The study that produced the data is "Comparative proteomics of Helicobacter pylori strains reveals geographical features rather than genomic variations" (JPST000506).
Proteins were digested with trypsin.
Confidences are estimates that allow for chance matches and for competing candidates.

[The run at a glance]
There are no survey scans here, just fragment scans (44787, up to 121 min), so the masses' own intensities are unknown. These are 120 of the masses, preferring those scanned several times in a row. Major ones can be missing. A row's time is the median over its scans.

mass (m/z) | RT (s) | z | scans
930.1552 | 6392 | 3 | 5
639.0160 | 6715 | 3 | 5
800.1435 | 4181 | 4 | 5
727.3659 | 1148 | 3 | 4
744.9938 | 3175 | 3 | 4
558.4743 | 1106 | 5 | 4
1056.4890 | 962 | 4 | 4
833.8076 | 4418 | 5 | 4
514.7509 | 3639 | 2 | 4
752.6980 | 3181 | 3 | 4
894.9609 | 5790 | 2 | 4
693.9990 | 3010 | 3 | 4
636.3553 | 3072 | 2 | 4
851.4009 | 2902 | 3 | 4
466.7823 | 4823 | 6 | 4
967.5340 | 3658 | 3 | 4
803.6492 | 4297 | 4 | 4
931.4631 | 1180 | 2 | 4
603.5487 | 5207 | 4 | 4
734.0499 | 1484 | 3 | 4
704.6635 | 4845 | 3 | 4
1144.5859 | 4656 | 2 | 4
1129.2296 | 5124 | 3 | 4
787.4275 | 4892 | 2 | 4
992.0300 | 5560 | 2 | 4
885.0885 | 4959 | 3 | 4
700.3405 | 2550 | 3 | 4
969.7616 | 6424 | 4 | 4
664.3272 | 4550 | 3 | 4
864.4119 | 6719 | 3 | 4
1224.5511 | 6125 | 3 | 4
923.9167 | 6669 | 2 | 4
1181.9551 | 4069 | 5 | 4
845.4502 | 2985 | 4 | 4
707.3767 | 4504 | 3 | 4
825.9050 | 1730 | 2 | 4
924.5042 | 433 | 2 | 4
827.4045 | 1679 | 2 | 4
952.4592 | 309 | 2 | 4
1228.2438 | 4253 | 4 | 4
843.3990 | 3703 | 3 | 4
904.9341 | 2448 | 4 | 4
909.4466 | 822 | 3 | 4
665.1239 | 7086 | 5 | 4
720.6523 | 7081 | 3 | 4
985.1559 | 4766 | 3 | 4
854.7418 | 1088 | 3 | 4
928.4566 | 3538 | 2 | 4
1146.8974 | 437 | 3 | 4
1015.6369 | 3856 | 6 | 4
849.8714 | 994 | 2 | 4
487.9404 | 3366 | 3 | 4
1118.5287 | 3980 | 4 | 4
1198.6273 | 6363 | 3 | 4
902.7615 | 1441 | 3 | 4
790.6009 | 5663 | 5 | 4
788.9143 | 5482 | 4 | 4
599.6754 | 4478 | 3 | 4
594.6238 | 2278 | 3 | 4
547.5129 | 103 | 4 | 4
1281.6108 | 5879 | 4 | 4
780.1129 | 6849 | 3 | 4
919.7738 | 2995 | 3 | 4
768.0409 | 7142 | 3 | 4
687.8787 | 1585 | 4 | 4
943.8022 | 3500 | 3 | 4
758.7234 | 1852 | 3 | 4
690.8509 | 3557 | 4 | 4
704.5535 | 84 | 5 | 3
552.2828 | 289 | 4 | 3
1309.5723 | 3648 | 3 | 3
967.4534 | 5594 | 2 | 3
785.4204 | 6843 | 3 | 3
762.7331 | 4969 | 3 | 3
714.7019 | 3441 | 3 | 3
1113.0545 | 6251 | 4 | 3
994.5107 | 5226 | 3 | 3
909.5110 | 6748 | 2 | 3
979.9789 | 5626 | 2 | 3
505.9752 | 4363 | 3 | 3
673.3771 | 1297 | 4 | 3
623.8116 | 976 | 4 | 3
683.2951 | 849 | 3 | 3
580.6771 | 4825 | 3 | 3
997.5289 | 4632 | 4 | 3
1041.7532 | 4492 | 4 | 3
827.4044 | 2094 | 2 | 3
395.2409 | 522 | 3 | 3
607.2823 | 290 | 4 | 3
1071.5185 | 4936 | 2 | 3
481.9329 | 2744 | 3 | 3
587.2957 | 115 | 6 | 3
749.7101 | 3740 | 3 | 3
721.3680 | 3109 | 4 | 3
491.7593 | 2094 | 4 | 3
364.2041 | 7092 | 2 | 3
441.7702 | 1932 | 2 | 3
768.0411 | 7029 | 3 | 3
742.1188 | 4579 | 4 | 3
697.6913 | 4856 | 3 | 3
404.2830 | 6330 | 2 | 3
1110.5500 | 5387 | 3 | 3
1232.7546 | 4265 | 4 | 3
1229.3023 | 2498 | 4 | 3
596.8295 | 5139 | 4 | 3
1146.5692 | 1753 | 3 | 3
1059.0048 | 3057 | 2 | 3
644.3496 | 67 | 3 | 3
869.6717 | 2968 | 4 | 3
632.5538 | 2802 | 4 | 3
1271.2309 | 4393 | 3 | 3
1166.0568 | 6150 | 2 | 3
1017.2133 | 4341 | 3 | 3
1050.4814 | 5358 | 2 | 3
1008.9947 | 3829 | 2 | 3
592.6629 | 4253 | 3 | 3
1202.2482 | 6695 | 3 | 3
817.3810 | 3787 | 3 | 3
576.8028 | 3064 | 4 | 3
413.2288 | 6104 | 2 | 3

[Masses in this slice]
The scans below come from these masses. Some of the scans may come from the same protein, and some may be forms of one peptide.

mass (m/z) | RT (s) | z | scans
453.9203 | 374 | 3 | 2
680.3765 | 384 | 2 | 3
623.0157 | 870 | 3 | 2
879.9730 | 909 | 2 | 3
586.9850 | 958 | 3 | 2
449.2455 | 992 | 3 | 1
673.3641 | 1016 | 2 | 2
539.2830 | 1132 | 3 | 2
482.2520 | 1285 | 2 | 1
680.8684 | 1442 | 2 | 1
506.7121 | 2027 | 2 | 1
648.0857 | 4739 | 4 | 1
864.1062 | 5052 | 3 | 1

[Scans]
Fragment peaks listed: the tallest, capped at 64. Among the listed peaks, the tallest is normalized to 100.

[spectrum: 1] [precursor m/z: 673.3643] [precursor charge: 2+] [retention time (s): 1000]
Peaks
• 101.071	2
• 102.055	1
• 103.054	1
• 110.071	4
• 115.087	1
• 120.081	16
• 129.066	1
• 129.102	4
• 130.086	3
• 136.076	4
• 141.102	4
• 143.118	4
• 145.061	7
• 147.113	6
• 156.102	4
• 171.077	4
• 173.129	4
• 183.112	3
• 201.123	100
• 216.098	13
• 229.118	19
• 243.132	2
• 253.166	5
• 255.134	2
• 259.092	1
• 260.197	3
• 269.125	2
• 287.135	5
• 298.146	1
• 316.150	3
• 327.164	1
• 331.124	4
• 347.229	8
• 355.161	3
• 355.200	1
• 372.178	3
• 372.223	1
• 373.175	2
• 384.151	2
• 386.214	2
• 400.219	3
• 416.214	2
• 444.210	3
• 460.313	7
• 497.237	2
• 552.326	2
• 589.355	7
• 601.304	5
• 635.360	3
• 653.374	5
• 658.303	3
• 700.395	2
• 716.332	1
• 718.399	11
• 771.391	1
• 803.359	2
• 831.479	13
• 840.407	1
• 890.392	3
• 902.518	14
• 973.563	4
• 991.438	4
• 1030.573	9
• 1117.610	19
Proposed sequence: DISGAALEELSLK [firm]
Protein: Sialidase (BB451_05090, A0AB73QKM9)
Fragment ions:
m/z 147.113: y1
m/z 260.197: y2
m/z 347.229: y3
m/z 460.313: y4
m/z 589.355: y5
m/z 718.399: y6
m/z 831.479: y7
m/z 902.518: y8
m/z 973.563: y9
m/z 1030.573: y10
m/z 1117.610: y11
m/z 229.118: b2
m/z 316.150: b3
m/z 373.175: b4
m/z 444.210: b5
m/z 129.102: y1-18
m/z 130.086: y1-17
m/z 700.395: y6-18
m/z 355.161: b4-18
m/z 497.237: b6-18
m/z 201.123: a2
m/z 416.214: a5
m/z 101.071: int GA-28
m/z 129.066: int GA
m/z 145.061: int SG
m/z 216.098: int SGA
m/z 243.132: int LE
m/z 259.092: int EE
m/z 287.135: int SGAA
m/z 372.178: int LEE
m/z 102.055: imm. E

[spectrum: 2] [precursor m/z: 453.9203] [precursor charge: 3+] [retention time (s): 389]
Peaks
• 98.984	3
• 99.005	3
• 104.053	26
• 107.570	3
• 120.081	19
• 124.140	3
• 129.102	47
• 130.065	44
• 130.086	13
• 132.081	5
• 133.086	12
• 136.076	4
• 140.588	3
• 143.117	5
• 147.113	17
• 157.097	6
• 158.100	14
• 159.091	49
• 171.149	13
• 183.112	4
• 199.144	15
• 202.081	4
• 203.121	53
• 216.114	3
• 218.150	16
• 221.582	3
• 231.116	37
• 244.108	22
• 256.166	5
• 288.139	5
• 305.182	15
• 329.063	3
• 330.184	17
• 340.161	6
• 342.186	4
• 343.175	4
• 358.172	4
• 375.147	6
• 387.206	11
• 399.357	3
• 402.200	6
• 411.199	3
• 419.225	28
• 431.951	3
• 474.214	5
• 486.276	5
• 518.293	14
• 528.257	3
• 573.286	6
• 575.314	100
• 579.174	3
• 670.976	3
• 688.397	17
Proposed sequence: MVVVGWLGVNSAK [firm]
Protein: Protein disulfide-isomerase DsbK (dsbK, A0A7K1NYD7)
Fragment ions:
m/z 147.113: y1
m/z 218.150: y2
m/z 305.182: y3
m/z 419.225: y4
m/z 518.293: y5
m/z 575.314: y6
m/z 688.397: y7
m/z 231.116: b2
m/z 330.184: b3
m/z 486.276: b5
m/z 129.102: y1-18
m/z 130.086: y1-17
m/z 402.200: y4-17
m/z 203.121: a2
m/z 157.097: int VG
m/z 171.149: int VV-28
m/z 199.144: int VV
m/z 202.081: int NS
m/z 216.114: int GW-28
m/z 244.108: int GW
m/z 256.166: int VVG
m/z 343.175: int VGW
m/z 358.172: int GVNS
m/z 104.053: imm. M
m/z 159.091: imm. W

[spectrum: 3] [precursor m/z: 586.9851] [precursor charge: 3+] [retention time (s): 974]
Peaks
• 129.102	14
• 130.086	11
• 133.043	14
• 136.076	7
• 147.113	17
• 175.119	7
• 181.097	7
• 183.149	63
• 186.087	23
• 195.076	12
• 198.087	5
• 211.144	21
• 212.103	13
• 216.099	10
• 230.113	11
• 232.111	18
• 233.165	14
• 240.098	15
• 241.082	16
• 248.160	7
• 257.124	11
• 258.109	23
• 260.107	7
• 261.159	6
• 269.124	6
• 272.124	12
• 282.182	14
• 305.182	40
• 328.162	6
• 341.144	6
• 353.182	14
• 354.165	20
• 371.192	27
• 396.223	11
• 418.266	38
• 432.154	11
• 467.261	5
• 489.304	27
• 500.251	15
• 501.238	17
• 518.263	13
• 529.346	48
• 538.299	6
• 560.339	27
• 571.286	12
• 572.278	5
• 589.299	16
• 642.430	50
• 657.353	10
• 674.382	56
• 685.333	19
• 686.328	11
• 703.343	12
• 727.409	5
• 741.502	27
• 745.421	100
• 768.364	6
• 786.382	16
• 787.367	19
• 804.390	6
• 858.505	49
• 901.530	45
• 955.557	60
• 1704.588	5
Proposed sequence: QELFANTPLANAALGTK [firm]
Protein: Non-peptidase homolog YmxG (ymxG, O25371)
Fragment ions:
m/z 147.113: y1
m/z 248.160: y2
m/z 305.182: y3
m/z 418.266: y4
m/z 489.304: y5
m/z 560.339: y6
m/z 674.382: y7
m/z 745.421: y8
m/z 858.505: y9
m/z 955.557: y10
m/z 258.109: b2
m/z 371.192: b3
m/z 518.263: b4
m/z 589.299: b5
m/z 703.343: b6
m/z 804.390: b7
m/z 129.102: y1-18
m/z 130.086: y1-17
m/z 657.353: y7-17
m/z 727.409: y8-18
m/z 240.098: b2-18
m/z 241.082: b2-17
m/z 353.182: b3-18
m/z 354.165: b3-17
m/z 500.251: b4-18
m/z 501.238: b4-17
m/z 571.286: b5-18
m/z 572.278: b5-17
m/z 685.333: b6-18
m/z 786.382: b7-18
m/z 787.367: b7-17
m/z 230.113: a2
m/z 183.149: int PL-28
m/z 186.087: int AN
m/z 198.087: int NT-18
m/z 211.144: int PL
m/z 216.099: int NT
m/z 233.165: int LF-28
m/z 257.124: int ANA
m/z 261.159: int LF
m/z 282.182: int PLA
m/z 328.162: int ANAA
m/z 396.223: int PLAN
m/z 467.261: int PLANA
m/z 538.299: int PLANAA
m/z 686.328: b6-18 M+1

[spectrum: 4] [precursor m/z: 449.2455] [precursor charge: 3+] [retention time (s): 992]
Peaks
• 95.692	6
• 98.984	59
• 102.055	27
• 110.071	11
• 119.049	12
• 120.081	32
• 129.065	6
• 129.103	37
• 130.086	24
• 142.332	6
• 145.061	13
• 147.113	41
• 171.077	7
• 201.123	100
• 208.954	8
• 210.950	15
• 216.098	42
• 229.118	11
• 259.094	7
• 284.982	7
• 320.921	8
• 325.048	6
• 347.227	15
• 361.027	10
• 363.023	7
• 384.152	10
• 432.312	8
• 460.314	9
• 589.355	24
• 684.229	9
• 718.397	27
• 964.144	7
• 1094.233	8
The same neutral mass as scan 1, in a different charge state and at about the same time. Recurring here: scan 1's b2, y1, y3, y4, y5 and y6.
Proposed sequence: DISGAALEELSLK [firm]
Protein: Sialidase (BB451_05090, A0AB73QKM9)
Fragment ions:
m/z 147.113: y1
m/z 347.227: y3
m/z 460.314: y4
m/z 589.355: y5
m/z 718.397: y6
m/z 229.118: b2
m/z 129.103: y1-18
m/z 130.086: y1-17
m/z 201.123: a2
m/z 129.065: int GA
m/z 145.061: int SG
m/z 216.098: int SGA
m/z 259.094: int EE
m/z 102.055: imm. E

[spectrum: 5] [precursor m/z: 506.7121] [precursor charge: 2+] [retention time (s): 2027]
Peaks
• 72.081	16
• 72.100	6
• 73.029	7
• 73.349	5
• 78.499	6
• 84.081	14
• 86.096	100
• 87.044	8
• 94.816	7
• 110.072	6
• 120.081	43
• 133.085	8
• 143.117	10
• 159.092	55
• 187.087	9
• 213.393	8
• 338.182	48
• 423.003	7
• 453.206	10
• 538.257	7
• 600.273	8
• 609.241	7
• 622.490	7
Proposed sequence: [Gln->pyro-Glu]-QDWFDYR [firm]
Protein: Dipeptide transport system ATP-binding protein (dppF, A0A238GU56)
Fragment ions:
m/z 338.182: y2
m/z 453.206: y3
m/z 600.273: y4
m/z 120.081: imm. F
m/z 159.092: imm. W

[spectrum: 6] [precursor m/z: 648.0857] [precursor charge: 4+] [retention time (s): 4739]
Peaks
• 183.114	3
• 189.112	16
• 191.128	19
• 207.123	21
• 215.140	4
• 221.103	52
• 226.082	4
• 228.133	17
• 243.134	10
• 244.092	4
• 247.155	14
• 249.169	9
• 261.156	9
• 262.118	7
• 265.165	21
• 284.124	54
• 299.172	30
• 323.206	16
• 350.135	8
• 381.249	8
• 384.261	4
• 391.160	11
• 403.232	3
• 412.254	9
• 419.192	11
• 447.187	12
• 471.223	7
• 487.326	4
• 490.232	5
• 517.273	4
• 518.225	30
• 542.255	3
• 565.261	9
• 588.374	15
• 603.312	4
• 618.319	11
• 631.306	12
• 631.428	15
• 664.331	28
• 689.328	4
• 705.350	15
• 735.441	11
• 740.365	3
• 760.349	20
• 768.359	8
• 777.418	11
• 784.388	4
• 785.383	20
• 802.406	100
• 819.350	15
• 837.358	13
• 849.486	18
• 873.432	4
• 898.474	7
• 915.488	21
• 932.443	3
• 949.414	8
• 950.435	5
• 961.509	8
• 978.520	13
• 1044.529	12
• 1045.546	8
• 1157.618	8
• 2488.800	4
Proposed sequence: LNAIFNEIPADYAIELPSTNAANK [firm]
Protein: a variant or close relative of Protein disulfide-isomerase DsbK (dsbK, A0A7K1NYD7)
Fragment ions:
m/z 261.156: y2
m/z 403.232: y4
m/z 517.273: y5
m/z 618.319: y6
m/z 705.350: y7
m/z 1044.529: y10
m/z 1157.618: y11
m/z 228.133: b2
m/z 299.172: b3
m/z 412.254: b4
m/z 802.406: b7
m/z 915.488: b8
m/z 784.388: b7-18
m/z 785.383: b7-17
m/z 898.474: b8-17
m/z 384.261: a4
m/z 284.124: int PAD
m/z 350.135: int ADY
m/z 391.160: int FNE
m/z 447.187: int PADY
m/z 471.223: int PSTNA
m/z 518.225: int PADYA
m/z 542.255: int PSTNAA
m/z 631.306: int PADYAI
m/z 1045.546: y10 M+1

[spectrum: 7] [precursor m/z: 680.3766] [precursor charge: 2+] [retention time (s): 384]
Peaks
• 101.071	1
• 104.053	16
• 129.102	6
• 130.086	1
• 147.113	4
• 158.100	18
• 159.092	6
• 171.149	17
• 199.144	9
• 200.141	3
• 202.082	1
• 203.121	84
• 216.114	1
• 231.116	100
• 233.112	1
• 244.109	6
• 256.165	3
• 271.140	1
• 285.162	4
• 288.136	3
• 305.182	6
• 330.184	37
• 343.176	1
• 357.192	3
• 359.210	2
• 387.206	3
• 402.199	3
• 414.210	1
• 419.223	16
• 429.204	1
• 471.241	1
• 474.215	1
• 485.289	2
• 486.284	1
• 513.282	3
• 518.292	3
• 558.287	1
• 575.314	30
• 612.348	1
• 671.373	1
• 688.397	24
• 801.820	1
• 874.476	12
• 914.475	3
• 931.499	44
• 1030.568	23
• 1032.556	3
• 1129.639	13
The same neutral mass as scan 2, at another charge and at about the same time. Recurring here: scan 2's b2, b3, y1, y3, y4, y5, y6 and y7.
Proposed sequence: MVVVGWLGVNSAK [firm]
Protein: Protein disulfide-isomerase DsbK (dsbK, A0A7K1NYD7)
Fragment ions:
m/z 147.113: y1
m/z 305.182: y3
m/z 419.223: y4
m/z 518.292: y5
m/z 575.314: y6
m/z 688.397: y7
m/z 874.476: y8
m/z 931.499: y9
m/z 1030.568: y10
m/z 1129.639: y11
m/z 231.116: b2
m/z 330.184: b3
m/z 129.102: y1-18
m/z 130.086: y1-17
m/z 200.141: y2-18
m/z 402.199: y4-17
m/z 558.287: y6-17
m/z 914.475: y9-17
m/z 203.121: a2
m/z 671.373: parent-18^2
m/z 171.149: int VV-28
m/z 199.144: int VV
m/z 202.082: int NS
m/z 216.114: int GW-28
m/z 244.109: int GW
m/z 256.165: int VVG
m/z 271.140: int GVN
m/z 343.176: int VGW
m/z 357.192: int GWL
m/z 414.210: int GWLG
m/z 104.053: imm. M
m/z 159.092: imm. W

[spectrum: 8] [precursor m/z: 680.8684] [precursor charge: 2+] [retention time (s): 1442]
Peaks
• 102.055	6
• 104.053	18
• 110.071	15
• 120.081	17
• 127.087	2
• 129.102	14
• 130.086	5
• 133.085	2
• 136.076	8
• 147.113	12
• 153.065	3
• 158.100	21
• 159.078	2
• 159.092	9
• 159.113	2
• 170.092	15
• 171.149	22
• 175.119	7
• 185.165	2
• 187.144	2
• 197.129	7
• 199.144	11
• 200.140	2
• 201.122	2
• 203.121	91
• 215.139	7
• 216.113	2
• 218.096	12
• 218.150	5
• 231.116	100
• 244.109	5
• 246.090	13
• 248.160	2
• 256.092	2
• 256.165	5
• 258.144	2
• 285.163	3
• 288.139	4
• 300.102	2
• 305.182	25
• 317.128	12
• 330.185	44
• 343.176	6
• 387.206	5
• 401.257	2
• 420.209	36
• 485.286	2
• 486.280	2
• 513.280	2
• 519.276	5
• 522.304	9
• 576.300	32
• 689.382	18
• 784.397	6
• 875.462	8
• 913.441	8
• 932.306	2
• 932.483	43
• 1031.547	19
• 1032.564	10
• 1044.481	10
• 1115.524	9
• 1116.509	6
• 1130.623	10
Against scan 2, this peptide measures about 0.98 Da heavier. Shared peaks include scan 2's b2, b3, y1, y2 and y3. Moved by the same mass: that scan's y4 to 420.209, y5 to 519.276, y6 to 576.300, y7 to 689.382.
Proposed sequence: MVVVGWLGVN[Deamidated]SAK [firm]
Protein: Protein disulfide-isomerase DsbK (dsbK, A0A7K1NYD7)
Fragment ions:
m/z 147.113: y1
m/z 218.150: y2
m/z 305.182: y3
m/z 420.209: y4
m/z 519.276: y5
m/z 576.300: y6
m/z 689.382: y7
m/z 875.462: y8
m/z 932.483: y9
m/z 1031.547: y10
m/z 1130.623: y11
m/z 231.116: b2
m/z 330.185: b3
m/z 129.102: y1-18
m/z 130.086: y1-17
m/z 200.140: y2-18
m/z 201.122: y2-17
m/z 203.121: a2
m/z 159.078: int SA
m/z 171.149: int VV-28
m/z 199.144: int VV
m/z 216.113: int GW-28
m/z 244.109: int GW
m/z 256.165: int VVG
m/z 343.176: int VGW
m/z 104.053: imm. M
m/z 159.092: imm. W
m/z 1032.564: y10 M+1

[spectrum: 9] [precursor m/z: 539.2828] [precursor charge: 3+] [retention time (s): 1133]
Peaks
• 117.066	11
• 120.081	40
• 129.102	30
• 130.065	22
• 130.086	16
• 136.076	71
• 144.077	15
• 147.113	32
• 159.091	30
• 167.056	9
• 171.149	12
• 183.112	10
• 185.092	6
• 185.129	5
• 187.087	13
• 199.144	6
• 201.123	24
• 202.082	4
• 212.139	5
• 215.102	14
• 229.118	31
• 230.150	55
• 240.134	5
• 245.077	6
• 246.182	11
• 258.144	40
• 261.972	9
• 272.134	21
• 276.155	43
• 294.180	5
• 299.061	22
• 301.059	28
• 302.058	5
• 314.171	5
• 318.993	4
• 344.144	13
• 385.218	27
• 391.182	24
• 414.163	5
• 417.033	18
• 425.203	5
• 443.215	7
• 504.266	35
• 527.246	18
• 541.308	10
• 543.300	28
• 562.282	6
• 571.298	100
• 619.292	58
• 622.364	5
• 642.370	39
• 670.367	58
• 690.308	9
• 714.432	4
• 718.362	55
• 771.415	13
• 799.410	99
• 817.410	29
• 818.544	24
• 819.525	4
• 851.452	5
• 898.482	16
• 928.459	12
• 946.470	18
Proposed sequence: RDIWVEVVDLDEK [firm]
Protein: Sialidase (BB451_05090, A0AB73QKM9)
Fragment ions:
m/z 147.113: y1
m/z 276.155: y2
m/z 391.182: y3
m/z 504.266: y4
m/z 619.292: y5
m/z 718.362: y6
m/z 946.470: y8
m/z 272.134: b2
m/z 385.218: b3
m/z 571.298: b4
m/z 670.367: b5
m/z 799.410: b6
m/z 898.482: b7
m/z 129.102: y1-18
m/z 130.086: y1-17
m/z 258.144: y2-18
m/z 130.065: y2-17^2
m/z 187.087: y3-18^2
m/z 928.459: y8-18
m/z 543.300: a4
m/z 642.370: a5
m/z 771.415: a6
m/z 171.149: int VV-28
m/z 199.144: int VV
m/z 201.123: int DI-28
m/z 215.102: int VD
m/z 229.118: int DI
m/z 245.077: int DE
m/z 314.171: int VVD
m/z 344.144: int DLD
m/z 443.215: int EVVD
m/z 159.091: imm. W

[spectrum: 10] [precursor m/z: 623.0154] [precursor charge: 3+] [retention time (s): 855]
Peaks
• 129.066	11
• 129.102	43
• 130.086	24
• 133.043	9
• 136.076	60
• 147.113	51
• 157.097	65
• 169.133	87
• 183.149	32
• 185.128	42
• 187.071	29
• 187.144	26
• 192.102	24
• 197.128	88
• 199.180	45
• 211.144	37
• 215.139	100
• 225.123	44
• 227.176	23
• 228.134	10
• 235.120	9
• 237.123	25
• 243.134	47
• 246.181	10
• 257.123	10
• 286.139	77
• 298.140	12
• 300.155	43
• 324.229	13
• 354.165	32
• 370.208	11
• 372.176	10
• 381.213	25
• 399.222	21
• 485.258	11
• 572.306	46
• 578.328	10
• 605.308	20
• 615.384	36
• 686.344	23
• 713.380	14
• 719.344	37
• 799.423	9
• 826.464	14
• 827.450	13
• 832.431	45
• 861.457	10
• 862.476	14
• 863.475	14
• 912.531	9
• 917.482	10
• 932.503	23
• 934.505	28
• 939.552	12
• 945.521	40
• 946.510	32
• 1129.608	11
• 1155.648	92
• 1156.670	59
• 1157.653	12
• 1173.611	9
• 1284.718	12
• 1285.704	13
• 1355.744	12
Proposed sequence: VGEIIAEPLLLNSHFSK [firm]
Protein: Dipeptide transport system ATP-binding protein (dppF, A0A238GU56)
Fragment ions:
m/z 147.113: y1
m/z 381.213: y3
m/z 605.308: y5
m/z 719.344: y6
m/z 832.431: y7
m/z 945.521: y8
m/z 1155.648: y10
m/z 578.328: y10^2
m/z 1355.744: y12
m/z 157.097: b2
m/z 286.139: b3
m/z 399.222: b4
m/z 130.086: y1-17
m/z 129.102: a2
m/z 298.140: int AEP
m/z 300.155: int GEI
m/z 324.229: int PLL
m/z 946.510: y8 M+1
m/z 1156.670: y10 M+1
m/z 1157.653: y10 M+2

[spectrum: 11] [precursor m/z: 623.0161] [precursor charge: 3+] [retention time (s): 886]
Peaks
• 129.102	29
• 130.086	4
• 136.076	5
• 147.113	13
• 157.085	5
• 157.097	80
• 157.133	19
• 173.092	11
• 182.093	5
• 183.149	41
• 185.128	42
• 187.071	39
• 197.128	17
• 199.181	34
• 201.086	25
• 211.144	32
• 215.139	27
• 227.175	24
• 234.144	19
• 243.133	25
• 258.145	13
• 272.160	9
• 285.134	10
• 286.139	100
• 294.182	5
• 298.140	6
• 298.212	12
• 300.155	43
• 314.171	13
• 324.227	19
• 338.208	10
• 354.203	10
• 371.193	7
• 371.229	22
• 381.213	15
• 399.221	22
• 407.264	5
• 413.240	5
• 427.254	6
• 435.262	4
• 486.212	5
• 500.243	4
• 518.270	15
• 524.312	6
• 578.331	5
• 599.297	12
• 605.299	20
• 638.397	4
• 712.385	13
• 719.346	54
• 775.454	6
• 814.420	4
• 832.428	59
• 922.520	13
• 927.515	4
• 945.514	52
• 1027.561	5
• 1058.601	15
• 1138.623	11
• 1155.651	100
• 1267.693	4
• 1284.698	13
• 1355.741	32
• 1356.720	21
Same precursor as scan 10. Shared peaks include that scan's y3, y5, y6, y7, y8, y10, y10^2 and y12.
Proposed sequence: VGEIIAEPLLLNSHFSK [firm]
Protein: Dipeptide transport system ATP-binding protein (dppF, A0A238GU56)
Fragment ions:
m/z 147.113: y1
m/z 234.144: y2
m/z 381.213: y3
m/z 518.270: y4
m/z 605.299: y5
m/z 719.346: y6
m/z 832.428: y7
m/z 945.514: y8
m/z 1058.601: y9
m/z 1155.651: y10
m/z 578.331: y10^2
m/z 1284.698: y11
m/z 1355.741: y12
m/z 157.097: b2
m/z 286.139: b3
m/z 399.221: b4
m/z 712.385: b7
m/z 922.520: b9
m/z 130.086: y1-17
m/z 814.420: y7-18
m/z 927.515: y8-18
m/z 1138.623: y10-17
m/z 129.102: a2
m/z 258.145: a3
m/z 371.229: a4
m/z 157.133: int IA-28
m/z 173.092: int AE-28
m/z 183.149: int PL-28
m/z 185.128: int IA
m/z 187.071: int GE
m/z 199.181: int II-28
m/z 201.086: int AE
m/z 211.144: int PL
m/z 215.139: int EI-28
m/z 227.175: int II
m/z 243.133: int EI
m/z 285.134: int HF
m/z 298.140: int AEP
m/z 298.212: int IIA
m/z 300.155: int GEI
m/z 314.171: int IAE
m/z 324.227: int PLL
m/z 413.240: int GEII
m/z 427.254: int EIIA
m/z 486.212: int NSHF

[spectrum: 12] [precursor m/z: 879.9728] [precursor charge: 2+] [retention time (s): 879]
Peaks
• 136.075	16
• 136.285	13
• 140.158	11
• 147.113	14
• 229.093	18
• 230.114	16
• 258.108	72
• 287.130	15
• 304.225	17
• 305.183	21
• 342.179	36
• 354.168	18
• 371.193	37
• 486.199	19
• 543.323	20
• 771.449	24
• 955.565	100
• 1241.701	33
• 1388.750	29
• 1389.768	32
The same neutral mass as scan 3, in a different charge state, but 2 min earlier. Shared peaks include scan 3's b2, b3, y1, y3 and y10.
Proposed sequence: QELFANTPLANAALGTK [good]
Protein: Non-peptidase homolog YmxG (ymxG, O25371)
Fragment ions:
m/z 147.113: y1
m/z 305.183: y3
m/z 955.565: y10
m/z 1241.701: y13
m/z 1388.750: y14
m/z 258.108: b2
m/z 371.193: b3
m/z 543.323: y6-17
m/z 354.168: b3-17
m/z 230.114: a2
m/z 1389.768: y14 M+1

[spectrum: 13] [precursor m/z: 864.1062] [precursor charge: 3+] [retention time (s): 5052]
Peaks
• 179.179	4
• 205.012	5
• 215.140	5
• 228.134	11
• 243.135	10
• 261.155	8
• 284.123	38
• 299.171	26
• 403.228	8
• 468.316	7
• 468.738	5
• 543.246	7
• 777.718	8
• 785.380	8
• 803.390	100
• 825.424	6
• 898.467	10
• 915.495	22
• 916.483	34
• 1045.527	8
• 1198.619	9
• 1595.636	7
Relative to scan 6, this peptide measures about 0.98 Da heavier. The peaks in common include that scan's b2, b3, b8, y2 and y4. Moved by the same mass: scan 6's y10 to 1045.527.
Proposed sequence: LNAIFNEIPADYAIELPSTN[Deamidated]AANK [fair]
Protein: a variant or close relative of Protein disulfide-isomerase DsbK (dsbK, A0A7K1NYD7), if the peptide is right
Fragment ions:
m/z 261.155: y2
m/z 403.228: y4
m/z 803.390: y8
m/z 916.483: y9
m/z 1045.527: y10
m/z 228.134: b2
m/z 299.171: b3
m/z 915.495: b8
m/z 1198.619: b11
m/z 785.380: b7-17
m/z 898.467: b8-17
m/z 215.140: int EI-28
m/z 243.135: int EI
m/z 284.123: int PAD
m/z 543.246: int PSTN[Deamidated]AA

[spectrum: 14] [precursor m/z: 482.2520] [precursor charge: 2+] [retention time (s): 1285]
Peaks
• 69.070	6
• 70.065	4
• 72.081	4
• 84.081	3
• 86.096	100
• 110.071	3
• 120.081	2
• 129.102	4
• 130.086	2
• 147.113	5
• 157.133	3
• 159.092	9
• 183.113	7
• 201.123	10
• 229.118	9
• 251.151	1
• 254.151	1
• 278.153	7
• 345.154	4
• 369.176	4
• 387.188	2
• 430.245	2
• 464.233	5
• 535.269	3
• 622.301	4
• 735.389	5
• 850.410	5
Proposed sequence: IDLSAWMK [fair] or LDLSAWMK [speculative]
The sequence fits with Ile and with Leu.
Protein: Sialidase (BB451_05090, A0AB73QKM9)
Fragment ions, taking the likeliest candidate:
m/z 147.113: y1
m/z 278.153: y2
m/z 464.233: y3
m/z 535.269: y4
m/z 622.301: y5
m/z 735.389: y6
m/z 850.410: y7
m/z 229.118: b2
m/z 129.102: y1-18
m/z 130.086: y1-17
m/z 201.123: a2
m/z 345.154: int SAW
m/z 387.188: int DLSA
m/z 84.081: imm. K-17
m/z 86.096: imm. L/I
m/z 159.092: imm. W

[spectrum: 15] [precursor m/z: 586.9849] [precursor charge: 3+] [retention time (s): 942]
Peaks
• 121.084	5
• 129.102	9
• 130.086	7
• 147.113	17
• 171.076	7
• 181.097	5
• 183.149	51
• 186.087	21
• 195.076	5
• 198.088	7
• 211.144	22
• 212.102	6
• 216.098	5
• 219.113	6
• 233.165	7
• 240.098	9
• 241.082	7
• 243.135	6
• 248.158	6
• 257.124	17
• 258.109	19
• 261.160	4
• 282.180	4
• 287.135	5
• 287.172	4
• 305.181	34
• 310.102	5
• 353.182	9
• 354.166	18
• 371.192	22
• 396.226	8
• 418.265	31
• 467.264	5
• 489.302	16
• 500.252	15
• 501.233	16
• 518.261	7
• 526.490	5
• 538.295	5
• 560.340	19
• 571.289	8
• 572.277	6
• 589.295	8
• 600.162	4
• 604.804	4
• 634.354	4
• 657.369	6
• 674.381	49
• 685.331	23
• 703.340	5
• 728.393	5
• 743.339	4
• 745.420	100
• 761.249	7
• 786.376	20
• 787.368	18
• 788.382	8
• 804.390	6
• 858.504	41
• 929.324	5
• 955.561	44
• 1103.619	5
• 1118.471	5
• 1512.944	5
The same precursor as scan 3. Recurring here: that scan's y3, y4, y5, y6, y7, y8, y9 and y10.
Proposed sequence: QELFANTPLANAALGTK [firm]
Protein: Non-peptidase homolog YmxG (ymxG, O25371)
Fragment ions:
m/z 147.113: y1
m/z 248.158: y2
m/z 305.181: y3
m/z 418.265: y4
m/z 489.302: y5
m/z 560.340: y6
m/z 674.381: y7
m/z 745.420: y8
m/z 858.504: y9
m/z 955.561: y10
m/z 258.109: b2
m/z 371.192: b3
m/z 518.261: b4
m/z 589.295: b5
m/z 703.340: b6
m/z 804.390: b7
m/z 129.102: y1-18
m/z 130.086: y1-17
m/z 287.172: y3-18
m/z 728.393: y8-17
m/z 240.098: b2-18
m/z 241.082: b2-17
m/z 353.182: b3-18
m/z 354.166: b3-17
m/z 500.252: b4-18
m/z 501.233: b4-17
m/z 571.289: b5-18
m/z 572.277: b5-17
m/z 685.331: b6-18
m/z 786.376: b7-18
m/z 787.368: b7-17
m/z 183.149: int PL-28
m/z 186.087: int AN
m/z 198.088: int NT-18
m/z 211.144: int PL
m/z 216.098: int NT
m/z 219.113: int FA
m/z 233.165: int LF-28
m/z 243.135: int EL
m/z 257.124: int ANA
m/z 261.160: int LF
m/z 282.180: int PLA
m/z 287.135: int ANT
m/z 396.226: int PLAN
m/z 467.264: int PLANA
m/z 538.295: int PLANAA
m/z 788.382: b7-17 M+1

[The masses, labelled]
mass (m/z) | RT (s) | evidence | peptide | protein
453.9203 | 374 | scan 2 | MVVVGWLGVNSAK | dsbK
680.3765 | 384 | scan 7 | MVVVGWLGVNSAK | dsbK
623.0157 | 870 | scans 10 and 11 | VGEIIAEPLLLNSHFSK | dppF
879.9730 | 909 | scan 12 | QELFANTPLANAALGTK | ymxG
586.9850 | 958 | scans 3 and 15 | QELFANTPLANAALGTK | ymxG
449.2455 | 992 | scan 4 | DISGAALEELSLK | Sialidase (A0AB73QKM9)
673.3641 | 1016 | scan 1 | DISGAALEELSLK | Sialidase (A0AB73QKM9)
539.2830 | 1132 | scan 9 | RDIWVEVVDLDEK | Sialidase (A0AB73QKM9)
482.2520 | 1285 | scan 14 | IDLSAWMK (I or L uncertain) | Sialidase (A0AB73QKM9)
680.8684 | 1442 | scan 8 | MVVVGWLGVN[Deamidated]SAK | dsbK
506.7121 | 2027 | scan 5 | [Gln->pyro-Glu]-QDWFDYR | dppF
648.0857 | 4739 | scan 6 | LNAIFNEIPADYAIELPSTNAANK | a variant or close relative of dsbK
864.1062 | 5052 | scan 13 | LNAIFNEIPADYAIELPSTN[Deamidated]AANK (uncertain) | a variant or close relative of dsbK, if the peptide is right

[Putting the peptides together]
- Scans 1, 4, 9 and 14: 3 peptides of Sialidase (BB451_05090, A0AB73QKM9). These scans cover residues 22-34, 91-98 and 239-251 of its 321 residues.
- Scans 2, 6, 7 and 8: 2 peptides of Protein disulfide-isomerase DsbK (dsbK, A0A7K1NYD7) or of its close relatives. Scan 13 may belong here too.
- Scans 5, 10 and 11: 2 peptides of Dipeptide transport system ATP-binding protein (dppF, A0A238GU56). These scans cover residues 83-89 and 109-125 of its 268 residues.